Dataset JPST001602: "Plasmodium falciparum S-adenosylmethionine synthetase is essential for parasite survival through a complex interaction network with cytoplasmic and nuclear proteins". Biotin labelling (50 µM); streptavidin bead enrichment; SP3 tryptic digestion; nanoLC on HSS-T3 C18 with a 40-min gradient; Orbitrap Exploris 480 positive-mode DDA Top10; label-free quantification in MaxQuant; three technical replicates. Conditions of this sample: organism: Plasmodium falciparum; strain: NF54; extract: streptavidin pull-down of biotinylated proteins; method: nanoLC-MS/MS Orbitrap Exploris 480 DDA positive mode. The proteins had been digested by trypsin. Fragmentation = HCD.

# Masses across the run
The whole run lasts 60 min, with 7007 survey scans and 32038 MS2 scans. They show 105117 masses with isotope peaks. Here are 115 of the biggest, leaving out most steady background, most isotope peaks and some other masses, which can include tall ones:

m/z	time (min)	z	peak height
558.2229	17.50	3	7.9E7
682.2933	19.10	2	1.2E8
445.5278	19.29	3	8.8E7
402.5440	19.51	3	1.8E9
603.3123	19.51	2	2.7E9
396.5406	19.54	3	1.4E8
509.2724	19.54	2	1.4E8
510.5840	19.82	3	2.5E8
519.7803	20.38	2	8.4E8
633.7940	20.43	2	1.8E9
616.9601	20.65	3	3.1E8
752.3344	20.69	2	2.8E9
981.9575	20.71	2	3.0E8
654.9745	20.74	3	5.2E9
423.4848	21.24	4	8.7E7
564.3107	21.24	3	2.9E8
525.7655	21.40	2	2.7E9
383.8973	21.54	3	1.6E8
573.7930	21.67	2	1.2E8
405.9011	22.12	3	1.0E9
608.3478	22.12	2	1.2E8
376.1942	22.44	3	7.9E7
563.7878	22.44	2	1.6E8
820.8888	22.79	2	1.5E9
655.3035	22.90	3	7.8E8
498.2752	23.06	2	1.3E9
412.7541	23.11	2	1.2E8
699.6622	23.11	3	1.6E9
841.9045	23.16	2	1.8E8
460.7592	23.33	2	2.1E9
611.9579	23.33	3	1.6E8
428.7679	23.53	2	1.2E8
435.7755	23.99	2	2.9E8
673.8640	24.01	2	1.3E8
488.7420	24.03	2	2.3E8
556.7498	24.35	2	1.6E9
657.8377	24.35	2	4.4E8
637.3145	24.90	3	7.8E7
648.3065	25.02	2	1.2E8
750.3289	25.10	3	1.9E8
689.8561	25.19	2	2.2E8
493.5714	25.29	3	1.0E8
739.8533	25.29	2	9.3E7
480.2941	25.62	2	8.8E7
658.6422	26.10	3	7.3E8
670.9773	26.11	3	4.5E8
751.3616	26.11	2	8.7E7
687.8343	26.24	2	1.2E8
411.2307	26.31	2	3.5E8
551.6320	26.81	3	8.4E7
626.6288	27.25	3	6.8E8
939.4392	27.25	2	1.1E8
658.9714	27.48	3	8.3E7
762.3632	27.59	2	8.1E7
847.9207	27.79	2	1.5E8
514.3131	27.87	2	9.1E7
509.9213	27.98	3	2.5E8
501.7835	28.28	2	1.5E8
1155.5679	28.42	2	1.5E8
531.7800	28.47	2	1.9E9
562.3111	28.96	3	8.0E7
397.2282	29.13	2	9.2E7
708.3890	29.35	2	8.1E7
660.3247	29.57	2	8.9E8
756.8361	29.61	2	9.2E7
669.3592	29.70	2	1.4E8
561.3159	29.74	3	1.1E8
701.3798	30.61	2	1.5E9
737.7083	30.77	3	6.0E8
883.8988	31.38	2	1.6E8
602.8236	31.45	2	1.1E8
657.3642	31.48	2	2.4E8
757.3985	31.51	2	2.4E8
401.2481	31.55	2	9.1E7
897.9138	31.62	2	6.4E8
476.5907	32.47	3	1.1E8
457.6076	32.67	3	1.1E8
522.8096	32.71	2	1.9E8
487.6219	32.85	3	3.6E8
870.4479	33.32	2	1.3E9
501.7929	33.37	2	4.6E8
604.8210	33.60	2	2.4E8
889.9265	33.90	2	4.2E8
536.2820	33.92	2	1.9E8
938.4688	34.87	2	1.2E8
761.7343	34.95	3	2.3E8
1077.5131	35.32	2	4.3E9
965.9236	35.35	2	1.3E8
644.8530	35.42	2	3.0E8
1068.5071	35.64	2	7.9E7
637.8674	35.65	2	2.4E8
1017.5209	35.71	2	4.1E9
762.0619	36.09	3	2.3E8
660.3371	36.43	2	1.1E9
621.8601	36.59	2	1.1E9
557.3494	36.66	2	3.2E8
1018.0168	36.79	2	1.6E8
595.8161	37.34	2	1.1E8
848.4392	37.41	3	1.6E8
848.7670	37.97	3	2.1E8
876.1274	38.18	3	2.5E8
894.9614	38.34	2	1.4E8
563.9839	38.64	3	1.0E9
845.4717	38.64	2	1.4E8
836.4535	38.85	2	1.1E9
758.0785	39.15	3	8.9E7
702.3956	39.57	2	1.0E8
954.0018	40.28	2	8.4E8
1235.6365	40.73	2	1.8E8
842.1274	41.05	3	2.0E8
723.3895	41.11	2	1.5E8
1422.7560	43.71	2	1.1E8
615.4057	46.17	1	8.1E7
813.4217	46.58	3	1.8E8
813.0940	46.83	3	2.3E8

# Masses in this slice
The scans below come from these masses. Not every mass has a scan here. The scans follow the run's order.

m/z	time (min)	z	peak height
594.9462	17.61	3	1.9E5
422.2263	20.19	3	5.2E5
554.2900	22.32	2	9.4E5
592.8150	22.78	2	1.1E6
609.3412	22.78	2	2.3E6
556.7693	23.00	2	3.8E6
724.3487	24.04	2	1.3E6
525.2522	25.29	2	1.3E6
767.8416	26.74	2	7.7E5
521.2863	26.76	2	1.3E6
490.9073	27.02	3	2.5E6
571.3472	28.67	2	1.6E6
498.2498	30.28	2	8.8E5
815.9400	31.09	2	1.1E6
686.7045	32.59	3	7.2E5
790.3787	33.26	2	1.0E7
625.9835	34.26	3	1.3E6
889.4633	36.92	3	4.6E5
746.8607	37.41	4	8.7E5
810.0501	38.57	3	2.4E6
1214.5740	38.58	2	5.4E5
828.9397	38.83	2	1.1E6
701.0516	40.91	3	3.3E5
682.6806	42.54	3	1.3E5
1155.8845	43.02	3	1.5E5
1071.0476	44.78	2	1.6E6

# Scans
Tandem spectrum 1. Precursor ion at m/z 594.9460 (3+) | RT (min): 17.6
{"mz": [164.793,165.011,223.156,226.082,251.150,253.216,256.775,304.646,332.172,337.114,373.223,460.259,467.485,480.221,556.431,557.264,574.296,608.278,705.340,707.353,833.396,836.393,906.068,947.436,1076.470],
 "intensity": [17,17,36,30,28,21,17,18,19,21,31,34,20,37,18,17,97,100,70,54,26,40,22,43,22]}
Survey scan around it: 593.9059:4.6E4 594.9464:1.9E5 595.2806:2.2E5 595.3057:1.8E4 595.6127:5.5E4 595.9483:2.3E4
Assigned peaks: y3 at 373.223 | y4 at 460.259 | y5 at 574.296 | y6 at 705.340 | y7 at 833.396 | y8 at 947.436 | y9 at 1076.470 | b2 at 251.150 | b4 at 480.221 | b5 at 608.278 | b5^2+ at 304.646 | b6 at 707.353 | b7 at 836.393 | y5-NH3 at 557.264 | a2 at 223.156
Match: HINDQVENQMNSPTR (secure, 99%)

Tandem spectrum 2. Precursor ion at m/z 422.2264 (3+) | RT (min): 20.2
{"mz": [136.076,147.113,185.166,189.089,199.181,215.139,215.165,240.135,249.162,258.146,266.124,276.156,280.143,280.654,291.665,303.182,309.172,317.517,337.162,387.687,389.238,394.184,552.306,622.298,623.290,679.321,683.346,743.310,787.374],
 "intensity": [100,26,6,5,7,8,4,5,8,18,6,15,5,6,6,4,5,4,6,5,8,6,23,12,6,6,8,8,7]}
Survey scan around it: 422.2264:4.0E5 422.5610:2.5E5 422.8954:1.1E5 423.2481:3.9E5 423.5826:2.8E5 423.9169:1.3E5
Assigned peaks: y1 at 147.113 | y2 at 276.156 | y3 at 389.238 | y4 at 552.306 | y5 at 683.346 | b5^2+ at 291.665 | y2-H2O at 258.146 | imm Y at 136.076
Match: IKNEPMYLEK (secure, 99%)

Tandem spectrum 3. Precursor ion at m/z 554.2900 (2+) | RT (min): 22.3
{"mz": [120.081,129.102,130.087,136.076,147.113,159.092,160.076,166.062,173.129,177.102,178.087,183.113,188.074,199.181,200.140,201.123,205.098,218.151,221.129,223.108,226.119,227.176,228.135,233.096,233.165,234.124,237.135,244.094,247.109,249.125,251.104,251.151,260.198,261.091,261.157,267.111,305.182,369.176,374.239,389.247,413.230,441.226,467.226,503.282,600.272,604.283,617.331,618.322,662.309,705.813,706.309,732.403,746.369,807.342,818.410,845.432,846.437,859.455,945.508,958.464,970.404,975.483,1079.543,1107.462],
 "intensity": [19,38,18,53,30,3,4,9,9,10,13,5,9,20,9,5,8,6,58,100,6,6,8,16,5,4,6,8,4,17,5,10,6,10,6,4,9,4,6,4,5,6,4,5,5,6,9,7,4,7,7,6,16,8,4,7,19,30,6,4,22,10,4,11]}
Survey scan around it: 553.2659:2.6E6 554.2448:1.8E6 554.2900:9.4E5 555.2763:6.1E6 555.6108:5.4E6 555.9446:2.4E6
Assigned peaks: y1 at 147.113 | y2 at 260.198 | y3 at 374.239 | y4 at 503.282 | y5 at 617.331 | y6 at 746.369 | y7 at 859.455 | b2 at 249.125 | y1-H2O at 129.102 | y1-NH3 at 130.087 | a2 at 221.129 | imm F at 120.081
Match: TFIENENIK (secure, 99%)

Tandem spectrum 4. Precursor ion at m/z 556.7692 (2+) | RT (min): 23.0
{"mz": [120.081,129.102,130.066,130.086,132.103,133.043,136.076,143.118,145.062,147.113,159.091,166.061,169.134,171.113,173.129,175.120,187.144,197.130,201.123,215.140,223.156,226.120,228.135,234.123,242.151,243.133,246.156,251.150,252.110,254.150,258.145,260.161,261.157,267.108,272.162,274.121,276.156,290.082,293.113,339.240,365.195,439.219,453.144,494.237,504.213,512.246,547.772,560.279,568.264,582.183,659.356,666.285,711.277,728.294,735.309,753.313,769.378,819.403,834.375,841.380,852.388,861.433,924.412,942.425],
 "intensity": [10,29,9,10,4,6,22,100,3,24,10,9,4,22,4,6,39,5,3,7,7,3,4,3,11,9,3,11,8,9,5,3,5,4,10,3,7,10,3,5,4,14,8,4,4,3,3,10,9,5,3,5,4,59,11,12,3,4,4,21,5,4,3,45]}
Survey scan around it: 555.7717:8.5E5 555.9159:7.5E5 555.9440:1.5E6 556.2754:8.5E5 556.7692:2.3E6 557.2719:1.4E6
Assigned peaks: y1 at 147.113 | y2 at 276.156 | y3 at 439.219 | y4 at 568.264 | y5 at 728.294 | y6 at 841.380 | y7 at 942.425 | b2 at 171.113 | b3 at 272.162 | y1-H2O at 129.102 | y1-NH3 at 130.086 | y2-H2O at 258.145 | y7-H2O at 924.412 | b3-H2O at 254.150 | a2 at 143.118 | internal-IT-CO at 187.144 | internal-IT-H2O at 197.130 | internal-IT at 215.140 | internal-IC[Carbamidomethyl] at 274.121 | internal-C[Carbamidomethyl]E at 290.082 | internal-EY at 293.113 | internal-C[Carbamidomethyl]EY at 453.144 | internal-TIC[Carbamidomethyl]E at 504.213 | imm C(cam) at 133.043 | imm Y at 136.076
Match: GITIC[Carbamidomethyl]EYEK (secure, 99%)

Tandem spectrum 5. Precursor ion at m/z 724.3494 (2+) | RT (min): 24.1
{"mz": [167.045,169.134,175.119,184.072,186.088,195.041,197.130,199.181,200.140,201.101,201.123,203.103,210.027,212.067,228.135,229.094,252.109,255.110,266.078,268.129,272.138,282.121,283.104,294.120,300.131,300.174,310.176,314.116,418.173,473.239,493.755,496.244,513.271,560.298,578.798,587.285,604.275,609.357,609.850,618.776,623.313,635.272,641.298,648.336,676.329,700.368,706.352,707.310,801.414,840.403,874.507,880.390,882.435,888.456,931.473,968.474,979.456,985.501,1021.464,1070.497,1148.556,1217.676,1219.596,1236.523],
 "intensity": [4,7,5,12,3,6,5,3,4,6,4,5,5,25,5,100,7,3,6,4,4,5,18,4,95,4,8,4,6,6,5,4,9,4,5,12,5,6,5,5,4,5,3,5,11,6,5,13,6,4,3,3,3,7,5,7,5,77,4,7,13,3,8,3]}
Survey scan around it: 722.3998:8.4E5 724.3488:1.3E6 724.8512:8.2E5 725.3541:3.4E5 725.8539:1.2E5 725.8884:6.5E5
Assigned peaks: y2 at 310.176 | y3 at 473.239 | y4 at 587.285 | y5 at 700.368 | y6 at 801.414 | y7 at 888.456 | y8 at 985.501 | y9 at 1148.556 | y10 at 1219.596 | b2 at 229.094 | b3 at 300.131 | y8-NH3 at 968.474 | b2-NH3 at 212.067 | b3-H2O at 282.121 | b3-NH3 at 283.104 | a2 at 201.101 | a3 at 272.138 | internal-NA at 186.088 | internal-LN-CO at 200.140 | internal-LN at 228.135 | internal-PSTLN at 513.271 | internal-PSTLNY at 676.329
Match: NNAYPSTLNYYK (secure, 99%)

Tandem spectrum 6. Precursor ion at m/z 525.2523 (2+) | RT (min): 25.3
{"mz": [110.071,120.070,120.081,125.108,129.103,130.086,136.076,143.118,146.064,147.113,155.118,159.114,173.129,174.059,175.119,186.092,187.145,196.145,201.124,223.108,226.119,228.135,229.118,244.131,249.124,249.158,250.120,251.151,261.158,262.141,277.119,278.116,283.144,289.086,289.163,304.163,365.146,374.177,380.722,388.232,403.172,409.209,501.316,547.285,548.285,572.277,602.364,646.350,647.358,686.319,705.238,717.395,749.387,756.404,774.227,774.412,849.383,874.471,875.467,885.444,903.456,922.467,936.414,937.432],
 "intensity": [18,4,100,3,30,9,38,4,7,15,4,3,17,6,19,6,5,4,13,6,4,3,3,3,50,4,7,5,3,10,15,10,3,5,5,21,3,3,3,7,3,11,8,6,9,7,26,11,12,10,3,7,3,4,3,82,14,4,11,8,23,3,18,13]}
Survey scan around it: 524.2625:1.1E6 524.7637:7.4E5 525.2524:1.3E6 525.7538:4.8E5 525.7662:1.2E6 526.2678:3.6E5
Assigned peaks: y1 at 147.113 | y2 at 262.141 | y3 at 409.209 | y4 at 572.277 | y5 at 686.319 | y6 at 849.383 | y7 at 936.414 | b2 at 201.124 | y1-H2O at 129.103 | y1-NH3 at 130.086 | y2-H2O at 244.131 | a2 at 173.129 | internal-SYN at 365.146 | imm F at 120.081 | imm Y at 136.076
Match: LSYNYFDK (secure, 99%)
Probably mixed in: FEGDTLVNR/2 at m/z 525.77, with y1 at 175.119 | b2 at 277.119 | y2 at 289.163 | y3 at 388.232 | y4 at 501.316 | y5 at 602.364 | y6 at 717.395 | y7 at 774.412 | y8 at 903.456

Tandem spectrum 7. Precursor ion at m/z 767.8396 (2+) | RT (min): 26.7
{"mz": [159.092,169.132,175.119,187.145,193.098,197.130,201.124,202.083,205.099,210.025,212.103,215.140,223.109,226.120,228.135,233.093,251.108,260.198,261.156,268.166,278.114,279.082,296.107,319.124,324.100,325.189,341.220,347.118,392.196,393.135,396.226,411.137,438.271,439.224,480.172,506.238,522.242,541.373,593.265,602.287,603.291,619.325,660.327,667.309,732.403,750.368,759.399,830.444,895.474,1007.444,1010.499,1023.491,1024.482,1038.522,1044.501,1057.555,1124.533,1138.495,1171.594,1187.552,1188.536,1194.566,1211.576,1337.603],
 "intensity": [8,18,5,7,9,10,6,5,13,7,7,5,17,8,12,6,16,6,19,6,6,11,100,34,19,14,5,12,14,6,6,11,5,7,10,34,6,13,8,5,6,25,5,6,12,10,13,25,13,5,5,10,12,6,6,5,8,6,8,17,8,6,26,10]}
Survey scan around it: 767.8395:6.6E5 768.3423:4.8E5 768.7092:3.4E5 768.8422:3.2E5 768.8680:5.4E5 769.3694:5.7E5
Assigned peaks: y2 at 261.156 | y3 at 392.196 | y4 at 506.238 | y5 at 619.325 | y6 at 732.403 | y7 at 895.474 | y8 at 1010.499 | y9 at 1124.533 | y10 at 1211.576 | b2 at 324.100 | b3 at 411.137 | y5-NH3 at 602.287 | y10-NH3 at 1194.566 | a2 at 296.107 | internal-IIN at 341.220 | internal-YSND at 480.172
Match: C[Carbamidomethyl]YSNDYIINMNK (secure, 99%)

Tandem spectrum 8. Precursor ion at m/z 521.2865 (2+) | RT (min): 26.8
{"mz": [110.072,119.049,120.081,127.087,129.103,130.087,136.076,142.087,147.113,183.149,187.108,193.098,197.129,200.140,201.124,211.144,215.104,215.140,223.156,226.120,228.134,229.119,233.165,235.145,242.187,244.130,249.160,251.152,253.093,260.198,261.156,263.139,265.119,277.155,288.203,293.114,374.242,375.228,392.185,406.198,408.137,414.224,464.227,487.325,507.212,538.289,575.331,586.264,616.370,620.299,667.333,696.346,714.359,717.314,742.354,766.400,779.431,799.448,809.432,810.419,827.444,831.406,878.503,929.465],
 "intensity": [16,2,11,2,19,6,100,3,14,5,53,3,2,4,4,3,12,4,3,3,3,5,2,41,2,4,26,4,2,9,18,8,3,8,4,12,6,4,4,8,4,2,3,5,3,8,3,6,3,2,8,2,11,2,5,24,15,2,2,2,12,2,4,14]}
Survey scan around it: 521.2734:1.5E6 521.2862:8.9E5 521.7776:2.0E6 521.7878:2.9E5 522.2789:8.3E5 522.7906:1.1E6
Assigned peaks: y1 at 147.113 | y2 at 261.156 | y3 at 374.242 | y4 at 487.325 | y5 at 616.370 | y6 at 779.431 | y7 at 878.503 | b2 at 263.139 | y1-H2O at 129.103 | y1-NH3 at 130.087 | y2-NH3 at 244.130 | a2 at 235.145 | internal-VYE at 392.185 | internal-YEI at 406.198 | imm Y at 136.076
Match: YVYEILNK (secure, 99%)
Probably mixed in: IYVEYDLK/2 at m/z 521.78, with y2 at 260.198 | b2 at 277.155 | y3 at 375.228 | y4 at 538.289 | y5 at 667.333 | y6 at 766.400 | y7 at 929.465

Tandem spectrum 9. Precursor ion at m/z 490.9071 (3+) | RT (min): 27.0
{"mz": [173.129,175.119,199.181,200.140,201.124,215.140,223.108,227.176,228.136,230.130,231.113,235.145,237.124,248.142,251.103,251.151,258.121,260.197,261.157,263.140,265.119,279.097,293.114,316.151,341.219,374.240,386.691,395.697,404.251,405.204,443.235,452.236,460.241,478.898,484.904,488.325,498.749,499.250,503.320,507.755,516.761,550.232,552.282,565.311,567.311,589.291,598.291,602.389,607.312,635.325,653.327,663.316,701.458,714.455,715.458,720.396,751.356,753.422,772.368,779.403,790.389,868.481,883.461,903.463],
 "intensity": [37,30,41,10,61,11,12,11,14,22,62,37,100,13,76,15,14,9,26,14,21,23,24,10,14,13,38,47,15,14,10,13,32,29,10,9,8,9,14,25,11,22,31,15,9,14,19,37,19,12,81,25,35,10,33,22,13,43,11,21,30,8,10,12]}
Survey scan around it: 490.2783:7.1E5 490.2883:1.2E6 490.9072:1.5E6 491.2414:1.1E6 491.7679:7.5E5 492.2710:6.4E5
Assigned peaks: y1 at 175.119 | y3 at 405.204 | y4 at 552.282 | y5 at 653.327 | y6 at 790.389 | y6^2+ at 395.697 | y7 at 903.463 | y7^2+ at 452.236 | y8^2+ at 516.761 | y9^2+ at 598.291 | y5-H2O at 635.325 | y6-H2O at 772.368 | y6-H2O^2+ at 386.691 | y7-H2O^2+ at 443.235 | y8-H2O^2+ at 507.755 | y9-H2O^2+ at 589.291 | b2-H2O at 258.121 | b4-H2O at 550.232 | b5-H2O at 663.316 | a2 at 248.142 | prec-H2O^3+ at 484.904
Match: QFYELHTFTER (secure, 99%)
Probably mixed in: DYVVVSGLK/2 at m/z 490.28, with y2 at 260.197 | b2 at 279.097 | y4 at 404.251 | y5 at 503.320 | y6 at 602.389 | y7 at 701.458

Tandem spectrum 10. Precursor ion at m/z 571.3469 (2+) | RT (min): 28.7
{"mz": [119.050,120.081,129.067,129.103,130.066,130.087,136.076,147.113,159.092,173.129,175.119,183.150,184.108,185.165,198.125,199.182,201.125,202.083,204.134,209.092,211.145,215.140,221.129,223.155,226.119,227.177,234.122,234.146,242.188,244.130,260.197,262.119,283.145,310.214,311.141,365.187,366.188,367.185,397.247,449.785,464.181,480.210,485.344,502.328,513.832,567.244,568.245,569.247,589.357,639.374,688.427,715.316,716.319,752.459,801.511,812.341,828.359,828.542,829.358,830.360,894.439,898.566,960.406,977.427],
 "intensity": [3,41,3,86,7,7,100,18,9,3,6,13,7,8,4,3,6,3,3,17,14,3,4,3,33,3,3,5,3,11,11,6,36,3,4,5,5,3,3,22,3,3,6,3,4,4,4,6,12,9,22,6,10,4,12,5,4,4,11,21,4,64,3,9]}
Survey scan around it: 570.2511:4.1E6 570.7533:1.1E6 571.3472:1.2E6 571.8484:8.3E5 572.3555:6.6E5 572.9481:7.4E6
Assigned peaks: y1 at 147.113 | y2 at 260.197 | y4 at 502.328 | y5 at 589.357 | y6 at 688.427 | y7 at 801.511 | y8 at 898.566 | y8^2+ at 449.785 | y9^2+ at 513.832 | b2 at 244.130 | y1-H2O at 129.103 | y1-NH3 at 130.087 | y2-H2O at 242.188 | b2-H2O at 226.119 | internal-PLV at 310.214 | internal-PLVS at 397.247 | internal-PLVSLE at 639.374
Match: DKPLVSLELK (secure, 99%)
Probably mixed in: YFNFSDMSK/2 at m/z 569.75, with y2 at 234.146 | b2 at 311.141 | y3 at 365.187 | y4 at 480.210 | y5 at 567.244 | y7 at 828.359

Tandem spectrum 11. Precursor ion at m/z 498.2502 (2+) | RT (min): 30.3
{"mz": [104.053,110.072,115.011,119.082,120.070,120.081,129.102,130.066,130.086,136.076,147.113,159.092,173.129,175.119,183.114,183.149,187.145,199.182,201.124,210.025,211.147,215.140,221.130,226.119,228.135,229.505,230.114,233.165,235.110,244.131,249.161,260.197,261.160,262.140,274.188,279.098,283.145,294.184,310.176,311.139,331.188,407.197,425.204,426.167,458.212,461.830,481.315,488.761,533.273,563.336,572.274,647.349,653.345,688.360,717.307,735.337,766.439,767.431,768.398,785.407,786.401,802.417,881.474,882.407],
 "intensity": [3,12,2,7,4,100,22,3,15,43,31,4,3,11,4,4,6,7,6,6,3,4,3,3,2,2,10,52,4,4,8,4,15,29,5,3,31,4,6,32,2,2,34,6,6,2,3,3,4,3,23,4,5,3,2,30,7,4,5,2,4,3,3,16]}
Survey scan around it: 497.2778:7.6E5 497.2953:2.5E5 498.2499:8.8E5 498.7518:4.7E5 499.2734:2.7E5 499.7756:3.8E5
Assigned peaks: y1 at 147.113 | y2 at 262.140 | y3 at 425.204 | y4 at 572.274 | y5 at 735.337 | y6 at 882.407 | b2 at 261.160 | y1-H2O at 129.102 | y1-NH3 at 130.086 | y2-H2O at 244.131 | y3-H2O at 407.197 | a2 at 233.165 | internal-YD at 279.098 | internal-FY-CO at 283.145 | internal-FY at 311.139 | internal-FYD at 426.167 | internal-FYF at 458.212 | imm F at 120.081 | imm Y at 136.076
Match: IFYFYDK (secure, 98%)

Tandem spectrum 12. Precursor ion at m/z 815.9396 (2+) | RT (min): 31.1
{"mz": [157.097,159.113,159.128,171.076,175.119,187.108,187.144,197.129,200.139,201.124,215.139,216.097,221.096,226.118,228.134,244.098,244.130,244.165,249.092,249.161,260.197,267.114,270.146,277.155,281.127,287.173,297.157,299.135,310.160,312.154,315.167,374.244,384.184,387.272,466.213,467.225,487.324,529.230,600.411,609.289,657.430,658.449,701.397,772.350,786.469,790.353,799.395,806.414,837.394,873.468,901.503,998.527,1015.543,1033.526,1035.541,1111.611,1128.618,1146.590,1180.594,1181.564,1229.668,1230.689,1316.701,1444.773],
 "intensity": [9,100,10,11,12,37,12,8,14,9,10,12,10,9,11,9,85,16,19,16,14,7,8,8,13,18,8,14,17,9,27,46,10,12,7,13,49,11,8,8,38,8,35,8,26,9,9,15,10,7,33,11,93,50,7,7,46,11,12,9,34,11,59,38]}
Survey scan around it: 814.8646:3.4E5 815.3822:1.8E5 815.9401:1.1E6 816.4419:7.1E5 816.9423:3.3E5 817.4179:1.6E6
Assigned peaks: y2 at 260.197 | y3 at 374.244 | y4 at 487.324 | y5 at 600.411 | y6 at 657.430 | y7 at 786.469 | y8 at 901.503 | y9 at 1015.543 | y10 at 1128.618 | y11 at 1229.668 | y12 at 1316.701 | y14 at 1444.773 | b2 at 187.108 | b3 at 244.130 | b4 at 315.167 | y9-NH3 at 998.527 | y10-NH3 at 1111.611 | b3-H2O at 226.118 | b4-H2O at 297.157 | b5-H2O at 384.184 | a2 at 159.113 | a4 at 287.173 | internal-VG at 157.097 | internal-TL-CO at 187.144 | internal-TL-H2O at 197.129 | internal-LN-CO at 200.139 | internal-TL at 215.139 | internal-GAS at 216.097 | internal-LN at 228.134
Match: SVGASTLNDEGIINLK (secure, 99%)

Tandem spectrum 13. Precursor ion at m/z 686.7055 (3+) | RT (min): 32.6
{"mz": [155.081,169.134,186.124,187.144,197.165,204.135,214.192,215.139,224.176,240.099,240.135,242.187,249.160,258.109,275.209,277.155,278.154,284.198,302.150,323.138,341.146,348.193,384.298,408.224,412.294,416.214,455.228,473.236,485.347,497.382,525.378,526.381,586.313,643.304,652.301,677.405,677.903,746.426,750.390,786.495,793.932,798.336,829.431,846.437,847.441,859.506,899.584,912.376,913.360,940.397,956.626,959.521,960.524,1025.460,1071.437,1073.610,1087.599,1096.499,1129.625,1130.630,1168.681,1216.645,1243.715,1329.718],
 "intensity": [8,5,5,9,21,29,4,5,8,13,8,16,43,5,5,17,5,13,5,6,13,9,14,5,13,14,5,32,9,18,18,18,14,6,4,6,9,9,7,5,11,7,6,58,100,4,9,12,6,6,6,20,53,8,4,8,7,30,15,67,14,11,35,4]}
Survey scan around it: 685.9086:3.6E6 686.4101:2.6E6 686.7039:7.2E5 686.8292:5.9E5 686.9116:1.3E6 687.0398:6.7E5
Assigned peaks: y2 at 275.209 | y4 at 485.347 | y6 at 746.426 | y7 at 859.506 | y9 at 1087.599 | y10 at 1216.645 | y11 at 1329.718 | y14^2+ at 793.932 | b2 at 258.109 | b2-H2O at 240.099 | b3-H2O at 341.146
Match: EQTIGSLIENNIC[Carbamidomethyl]TPIKK (probable, 90%)
Probably mixed in: KLGILPYLGPDGK/2 at m/z 685.91, with y2 at 204.135 | b2 at 242.187 | b4 at 412.294 | y4 at 416.214 | y5 at 473.236 | b5 at 525.378 | y8 at 846.437 | y9 at 959.521 | y11 at 1129.625

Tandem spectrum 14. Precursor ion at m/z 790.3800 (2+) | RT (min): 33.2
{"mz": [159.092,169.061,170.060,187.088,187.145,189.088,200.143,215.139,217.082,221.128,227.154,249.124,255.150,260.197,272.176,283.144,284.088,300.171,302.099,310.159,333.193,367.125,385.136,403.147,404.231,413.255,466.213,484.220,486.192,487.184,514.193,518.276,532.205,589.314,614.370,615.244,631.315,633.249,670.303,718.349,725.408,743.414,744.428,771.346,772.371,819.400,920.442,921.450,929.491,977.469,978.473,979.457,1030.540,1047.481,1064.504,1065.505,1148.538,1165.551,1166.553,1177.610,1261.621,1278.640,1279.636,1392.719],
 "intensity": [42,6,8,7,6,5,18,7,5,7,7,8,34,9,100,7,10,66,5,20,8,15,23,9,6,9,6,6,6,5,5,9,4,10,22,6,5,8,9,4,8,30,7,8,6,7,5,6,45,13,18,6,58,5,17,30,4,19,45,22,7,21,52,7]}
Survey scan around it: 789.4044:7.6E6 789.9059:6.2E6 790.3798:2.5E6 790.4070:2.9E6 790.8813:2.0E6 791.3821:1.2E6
Assigned peaks: y2 at 260.197 | y3 at 614.370 | y4 at 743.414 | y5 at 929.491 | y6 at 1030.540 | y7 at 1177.610 | y7^2+ at 589.314 | b3 at 302.099 | b4 at 403.147 | y4-H2O at 725.408 | y8-NH3 at 1261.621 | y8-NH3^2+ at 631.315 | b2-H2O at 169.061 | b3-H2O at 284.088 | b4-H2O at 385.136 | b5-H2O at 532.205 | b6-H2O at 633.249 | internal-WEK[Biotin] at 670.303 | internal-TWEK[Biotin] at 771.346 | imm W at 159.092
Match: EGDTFTWEK[Biotin]IK (probable, 85%)

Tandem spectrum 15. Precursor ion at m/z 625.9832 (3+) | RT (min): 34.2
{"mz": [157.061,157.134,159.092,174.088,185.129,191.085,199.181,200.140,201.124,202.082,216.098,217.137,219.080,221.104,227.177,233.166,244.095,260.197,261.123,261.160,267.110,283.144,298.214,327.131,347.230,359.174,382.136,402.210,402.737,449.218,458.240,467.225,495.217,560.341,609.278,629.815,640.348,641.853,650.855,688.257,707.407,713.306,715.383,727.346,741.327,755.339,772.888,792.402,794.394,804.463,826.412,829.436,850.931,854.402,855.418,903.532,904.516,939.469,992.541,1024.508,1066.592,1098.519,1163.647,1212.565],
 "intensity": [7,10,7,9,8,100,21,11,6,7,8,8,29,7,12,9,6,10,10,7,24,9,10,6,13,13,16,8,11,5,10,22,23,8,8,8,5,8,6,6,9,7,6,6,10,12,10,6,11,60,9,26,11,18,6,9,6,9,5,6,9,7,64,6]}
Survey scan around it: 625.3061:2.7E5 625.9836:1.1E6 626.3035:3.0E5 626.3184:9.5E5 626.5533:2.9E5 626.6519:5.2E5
Assigned peaks: y2 at 260.197 | y3 at 347.230 | y5 at 560.341 | y6 at 707.407 | y7 at 804.463 | y7^2+ at 402.737 | y8 at 903.532 | y9 at 1066.592 | y10 at 1163.647 | y11^2+ at 650.855 | y12^2+ at 715.383 | y13^2+ at 772.888 | y14^2+ at 829.436 | b2 at 219.080 | y11-H2O^2+ at 641.853 | a2 at 191.085 | internal-SI at 201.124 | internal-PY at 261.123 | internal-EH at 267.110 | internal-PFN at 359.174 | internal-DEH at 382.136 | internal-VPFN at 458.240 | internal-IDEH at 495.217
Match: SMIDEHPYVPFNVSIK (secure, 99%)

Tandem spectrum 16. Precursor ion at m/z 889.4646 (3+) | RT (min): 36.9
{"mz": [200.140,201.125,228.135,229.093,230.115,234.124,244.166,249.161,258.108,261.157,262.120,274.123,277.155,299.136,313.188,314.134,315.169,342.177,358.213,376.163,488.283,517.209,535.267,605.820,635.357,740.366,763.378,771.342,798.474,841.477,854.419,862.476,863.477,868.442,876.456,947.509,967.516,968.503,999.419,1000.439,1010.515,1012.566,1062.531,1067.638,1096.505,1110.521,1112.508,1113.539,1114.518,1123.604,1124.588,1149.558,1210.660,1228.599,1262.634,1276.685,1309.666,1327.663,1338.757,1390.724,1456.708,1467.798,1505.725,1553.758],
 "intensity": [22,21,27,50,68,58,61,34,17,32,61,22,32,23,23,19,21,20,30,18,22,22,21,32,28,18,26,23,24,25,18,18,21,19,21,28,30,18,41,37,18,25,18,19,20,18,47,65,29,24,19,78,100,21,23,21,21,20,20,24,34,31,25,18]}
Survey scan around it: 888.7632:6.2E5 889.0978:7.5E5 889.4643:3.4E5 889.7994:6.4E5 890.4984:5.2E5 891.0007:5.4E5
Assigned peaks: y2 at 244.166 | y7 at 798.474 | y9 at 1012.566 | y11 at 1210.660 | y16^2+ at 863.477 | y23^2+ at 1276.685 | b2 at 262.120 | b3 at 376.163 | b7 at 854.419 | b11 at 1228.599 | b12 at 1327.663 | b13 at 1456.708 | b14 at 1553.758 | b10-NH3 at 1110.521 | b12-H2O at 1309.666 | a2 at 234.124 | internal-VVN at 313.188 | internal-PTD at 314.134
Match: NFNIDIHSSVTVEPTDVVNIEVPK (secure, 99%)

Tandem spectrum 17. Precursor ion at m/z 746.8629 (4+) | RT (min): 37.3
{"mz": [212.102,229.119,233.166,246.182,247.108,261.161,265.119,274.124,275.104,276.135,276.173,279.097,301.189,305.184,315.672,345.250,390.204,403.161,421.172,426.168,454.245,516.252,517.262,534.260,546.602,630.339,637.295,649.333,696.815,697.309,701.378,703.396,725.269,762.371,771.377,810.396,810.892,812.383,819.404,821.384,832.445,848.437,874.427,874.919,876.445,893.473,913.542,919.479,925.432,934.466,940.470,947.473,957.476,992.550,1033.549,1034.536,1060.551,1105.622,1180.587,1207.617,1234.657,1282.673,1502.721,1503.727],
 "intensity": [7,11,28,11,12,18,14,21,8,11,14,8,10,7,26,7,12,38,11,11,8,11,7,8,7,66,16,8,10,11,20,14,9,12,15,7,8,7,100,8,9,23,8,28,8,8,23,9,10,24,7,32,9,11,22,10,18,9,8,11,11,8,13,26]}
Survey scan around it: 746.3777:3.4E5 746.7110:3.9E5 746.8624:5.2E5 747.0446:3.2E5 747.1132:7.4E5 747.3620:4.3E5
Assigned peaks: y2 at 246.182 | y3 at 345.250 | y6 at 703.396 | y8 at 913.542 | y8^3+ at 305.184 | y11^2+ at 649.333 | y14^2+ at 819.404 | y14^3+ at 546.602 | b3 at 421.172 | b4 at 534.260 | b6 at 762.371 | b7 at 925.432 | y14-H2O^2+ at 810.396 | y14-NH3^2+ at 810.892 | y15-H2O^2+ at 874.427 | y15-NH3^2+ at 874.919 | b2-H2O at 275.104 | b3-H2O at 403.161 | b4-H2O at 516.252 | a2 at 265.119 | internal-DYF at 426.168 | internal-PNEC[Carbamidomethyl]SH at 725.269
Match: EYQIIDYFFQPNEC[Carbamidomethyl]SHPLKDDVVK (probable, 90%)
Probably mixed in: VAEEHAPSIVFIDEIDAVGTK/3 at m/z 747.39, with b6 at 637.295 | b8 at 821.384 | y8 at 832.445 | b9 at 934.466 | y9 at 947.473 | y10 at 1060.551 | y11 at 1207.617

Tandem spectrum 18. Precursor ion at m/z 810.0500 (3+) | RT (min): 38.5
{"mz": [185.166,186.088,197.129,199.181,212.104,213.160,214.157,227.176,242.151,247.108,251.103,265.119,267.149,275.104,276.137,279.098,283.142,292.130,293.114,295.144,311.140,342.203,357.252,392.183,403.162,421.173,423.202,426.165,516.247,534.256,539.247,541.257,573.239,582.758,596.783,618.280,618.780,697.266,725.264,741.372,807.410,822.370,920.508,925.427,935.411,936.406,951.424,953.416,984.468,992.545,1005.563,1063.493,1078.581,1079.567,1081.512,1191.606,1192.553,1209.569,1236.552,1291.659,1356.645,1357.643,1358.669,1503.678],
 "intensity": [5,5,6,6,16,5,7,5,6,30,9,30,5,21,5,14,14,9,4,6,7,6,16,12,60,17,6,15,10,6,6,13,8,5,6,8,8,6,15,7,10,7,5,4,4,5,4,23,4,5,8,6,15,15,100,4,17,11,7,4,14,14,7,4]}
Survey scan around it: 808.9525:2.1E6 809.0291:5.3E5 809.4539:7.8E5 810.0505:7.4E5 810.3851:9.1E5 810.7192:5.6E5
Compared with scan 17, this peptide measures about 556.29 Da lighter. Shared peaks include that scan's b3, b4 and b7. Moved by the same mass, divided by the ion's charge: scan 17's y8 to 357.252 (y3 here), y14^2+ to 541.257 (y9^2+ here).
Assigned peaks: y3 at 357.252 | y6 at 741.372 | y8 at 984.468 | y9 at 1081.512 | y9^2+ at 541.257 | y10 at 1209.569 | y11 at 1356.645 | y12 at 1503.678 | b2 at 293.114 | b3 at 421.173 | b4 at 534.256 | b7 at 925.427 | y9-H2O at 1063.493 | y10-NH3 at 1192.553 | y10-NH3^2+ at 596.783 | b2-H2O at 275.104 | b3-H2O at 403.162 | b4-H2O at 516.247 | a2 at 265.119 | internal-II-CO at 199.181 | internal-PN at 212.104 | internal-QI-CO at 214.157 | internal-II at 227.176 | internal-QI at 242.151 | internal-DY-CO at 251.103 | internal-FF-CO at 267.149 | internal-FQ at 276.137 | internal-DY at 279.098 | internal-YF-CO at 283.142 | internal-YQ at 292.130 | internal-FF at 295.144 | internal-YF at 311.140 | internal-IID at 342.203 | internal-IDY at 392.183 | internal-FFQ at 423.202 | internal-DYF at 426.165 | internal-IDYF at 539.247 | internal-DYFF at 573.239 | internal-PNEC[Carbamidomethyl]SH at 725.264 | y11 isotope at 1357.643
Match: EYQIIDYFFQPNEC[Carbamidomethyl]SHPLK (secure, 99%)

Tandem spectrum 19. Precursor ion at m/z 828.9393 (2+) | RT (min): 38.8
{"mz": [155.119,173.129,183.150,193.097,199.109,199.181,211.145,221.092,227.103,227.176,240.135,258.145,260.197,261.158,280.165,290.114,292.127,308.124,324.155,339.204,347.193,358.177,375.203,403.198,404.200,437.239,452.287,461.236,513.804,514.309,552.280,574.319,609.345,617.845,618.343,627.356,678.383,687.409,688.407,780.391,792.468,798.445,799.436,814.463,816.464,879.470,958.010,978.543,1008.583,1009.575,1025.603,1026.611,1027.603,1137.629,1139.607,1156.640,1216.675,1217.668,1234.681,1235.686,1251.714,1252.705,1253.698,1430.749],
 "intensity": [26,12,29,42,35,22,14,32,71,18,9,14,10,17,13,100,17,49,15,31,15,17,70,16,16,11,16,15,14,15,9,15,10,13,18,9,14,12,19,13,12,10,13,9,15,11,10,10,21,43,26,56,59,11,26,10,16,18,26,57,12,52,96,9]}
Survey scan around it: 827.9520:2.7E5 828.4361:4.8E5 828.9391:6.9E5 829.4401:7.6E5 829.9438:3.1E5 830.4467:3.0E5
Assigned peaks: none
Match: unknown

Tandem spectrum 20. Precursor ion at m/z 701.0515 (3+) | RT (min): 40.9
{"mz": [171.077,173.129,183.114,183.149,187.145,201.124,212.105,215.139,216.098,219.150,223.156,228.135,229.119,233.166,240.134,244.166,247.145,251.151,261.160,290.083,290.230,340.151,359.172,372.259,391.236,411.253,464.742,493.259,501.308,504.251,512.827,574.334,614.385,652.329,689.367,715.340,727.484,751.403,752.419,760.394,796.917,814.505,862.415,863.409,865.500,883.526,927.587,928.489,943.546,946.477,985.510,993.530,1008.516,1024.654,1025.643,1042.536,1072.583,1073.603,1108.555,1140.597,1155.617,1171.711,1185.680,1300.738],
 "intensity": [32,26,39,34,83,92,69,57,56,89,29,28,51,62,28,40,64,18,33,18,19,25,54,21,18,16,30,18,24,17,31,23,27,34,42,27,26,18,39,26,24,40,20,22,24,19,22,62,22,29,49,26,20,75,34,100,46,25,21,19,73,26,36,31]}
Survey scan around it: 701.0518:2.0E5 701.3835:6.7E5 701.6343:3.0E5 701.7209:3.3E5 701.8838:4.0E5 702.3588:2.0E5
Assigned peaks: y2 at 244.166 | y3 at 372.259 | y4 at 501.308 | y4^2+ at 251.151 | y5 at 614.385 | y6 at 727.484 | y7 at 814.505 | y8 at 927.587 | y9 at 1024.654 | y9^2+ at 512.827 | y10 at 1171.711 | y11 at 1300.738 | b2 at 216.098
Match: TNPNFAGVEFPLSLIEKPK (secure, 99%)
Probably mixed in: FVLGGPAADAGLTGR/2 at m/z 701.38, with b2 at 247.145 | y6 at 574.334 | y8 at 760.394 | y10 at 928.489 | y11 at 985.510 | y12 at 1042.536 | y13 at 1155.617

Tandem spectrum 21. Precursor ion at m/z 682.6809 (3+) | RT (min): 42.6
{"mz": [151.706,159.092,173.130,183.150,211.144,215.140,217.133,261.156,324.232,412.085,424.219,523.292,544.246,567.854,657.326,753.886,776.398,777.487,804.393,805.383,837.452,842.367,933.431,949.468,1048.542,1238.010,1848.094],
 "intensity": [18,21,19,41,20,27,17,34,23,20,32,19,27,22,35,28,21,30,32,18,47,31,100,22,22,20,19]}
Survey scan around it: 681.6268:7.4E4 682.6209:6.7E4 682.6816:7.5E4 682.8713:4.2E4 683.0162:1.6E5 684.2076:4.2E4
Assigned peaks: y2 at 261.156 | y3 at 424.219 | y4 at 523.292 | y7 at 837.452 | b4 at 544.246 | b5 at 657.326 | b6 at 804.393 | b7 at 933.431 | a6 at 776.398
Match: REEEIFEYISNLVYNK (secure, 99%)

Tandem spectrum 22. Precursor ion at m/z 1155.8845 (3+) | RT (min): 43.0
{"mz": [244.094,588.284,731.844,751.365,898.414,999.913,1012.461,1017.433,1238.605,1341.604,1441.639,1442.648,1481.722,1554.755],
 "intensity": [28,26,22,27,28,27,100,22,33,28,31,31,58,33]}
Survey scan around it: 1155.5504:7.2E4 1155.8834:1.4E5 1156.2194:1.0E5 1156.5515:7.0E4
Assigned peaks: y5 at 588.284 | y7 at 898.414 | y8 at 1012.461 | y10 at 1238.605 | y12 at 1481.722 | b2 at 244.094
Match: ENDVDDKNSPIEVDVSNINELINFYNNANR as its M+1 isotope (uncertain, 60%)

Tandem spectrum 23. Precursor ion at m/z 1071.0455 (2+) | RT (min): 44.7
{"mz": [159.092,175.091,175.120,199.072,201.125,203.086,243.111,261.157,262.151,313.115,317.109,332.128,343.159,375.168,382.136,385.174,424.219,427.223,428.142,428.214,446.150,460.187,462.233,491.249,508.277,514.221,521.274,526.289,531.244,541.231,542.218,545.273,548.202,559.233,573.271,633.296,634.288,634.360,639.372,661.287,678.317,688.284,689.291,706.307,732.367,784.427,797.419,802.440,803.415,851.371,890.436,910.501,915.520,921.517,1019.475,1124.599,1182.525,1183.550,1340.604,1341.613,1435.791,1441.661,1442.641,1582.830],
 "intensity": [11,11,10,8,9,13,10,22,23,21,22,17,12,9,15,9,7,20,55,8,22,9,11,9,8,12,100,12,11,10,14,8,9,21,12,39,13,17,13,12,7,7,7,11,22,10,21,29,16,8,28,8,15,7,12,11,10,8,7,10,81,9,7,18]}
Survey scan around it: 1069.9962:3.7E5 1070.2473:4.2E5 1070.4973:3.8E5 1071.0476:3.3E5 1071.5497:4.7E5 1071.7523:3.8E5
Assigned peaks: y2 at 261.157 | y3 at 424.219 | y4 at 521.274 | y5 at 634.360 | y6 at 797.419 | y7 at 910.501 | y9 at 1124.599 | y12 at 1435.791 | y13 at 1582.830 | b4 at 446.150 | b5 at 559.233 | b6 at 706.307 | b2-H2O at 199.072 | b3-H2O at 313.115 | b4-H2O at 428.142 | b5-H2O at 541.231 | b5-NH3 at 542.218 | b6-H2O at 688.284 | b6-NH3 at 689.291 | a5 at 531.244 | internal-SND at 317.109 | internal-NDL at 343.159 | internal-PYN at 375.168 | internal-DVLY at 491.249 | internal-PTIDV at 526.289 | internal-PTIDVL at 639.372
Match: ESNDLFPTIDVLYLPYNK (secure, 99%)

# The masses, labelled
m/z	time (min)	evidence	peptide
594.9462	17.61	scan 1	HINDQVENQMNSPTR
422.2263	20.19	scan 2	IKNEPMYLEK
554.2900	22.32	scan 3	TFIENENIK
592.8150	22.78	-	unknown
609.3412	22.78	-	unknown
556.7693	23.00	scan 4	GITIC[Carbamidomethyl]EYEK
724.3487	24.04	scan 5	NNAYPSTLNYYK
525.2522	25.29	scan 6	LSYNYFDK
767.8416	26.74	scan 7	C[Carbamidomethyl]YSNDYIINMNK
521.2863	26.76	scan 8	YVYEILNK
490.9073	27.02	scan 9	QFYELHTFTER
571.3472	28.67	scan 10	DKPLVSLELK
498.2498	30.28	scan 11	IFYFYDK
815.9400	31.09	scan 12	SVGASTLNDEGIINLK
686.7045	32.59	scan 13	EQTIGSLIENNIC[Carbamidomethyl]TPIKK
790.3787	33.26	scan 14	EGDTFTWEK[Biotin]IK
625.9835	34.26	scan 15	SMIDEHPYVPFNVSIK
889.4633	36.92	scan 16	NFNIDIHSSVTVEPTDVVNIEVPK
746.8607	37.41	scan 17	EYQIIDYFFQPNEC[Carbamidomethyl]SHPLKDDVVK
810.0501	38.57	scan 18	EYQIIDYFFQPNEC[Carbamidomethyl]SHPLK
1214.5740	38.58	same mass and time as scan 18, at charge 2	EYQIIDYFFQPNEC[Carbamidomethyl]SHPLK
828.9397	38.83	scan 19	unknown
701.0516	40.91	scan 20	TNPNFAGVEFPLSLIEKPK
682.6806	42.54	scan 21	REEEIFEYISNLVYNK
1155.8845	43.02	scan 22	ENDVDDKNSPIEVDVSNINELINFYNNANR as its M+1 isotope (uncertain)
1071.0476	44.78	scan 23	ESNDLFPTIDVLYLPYNK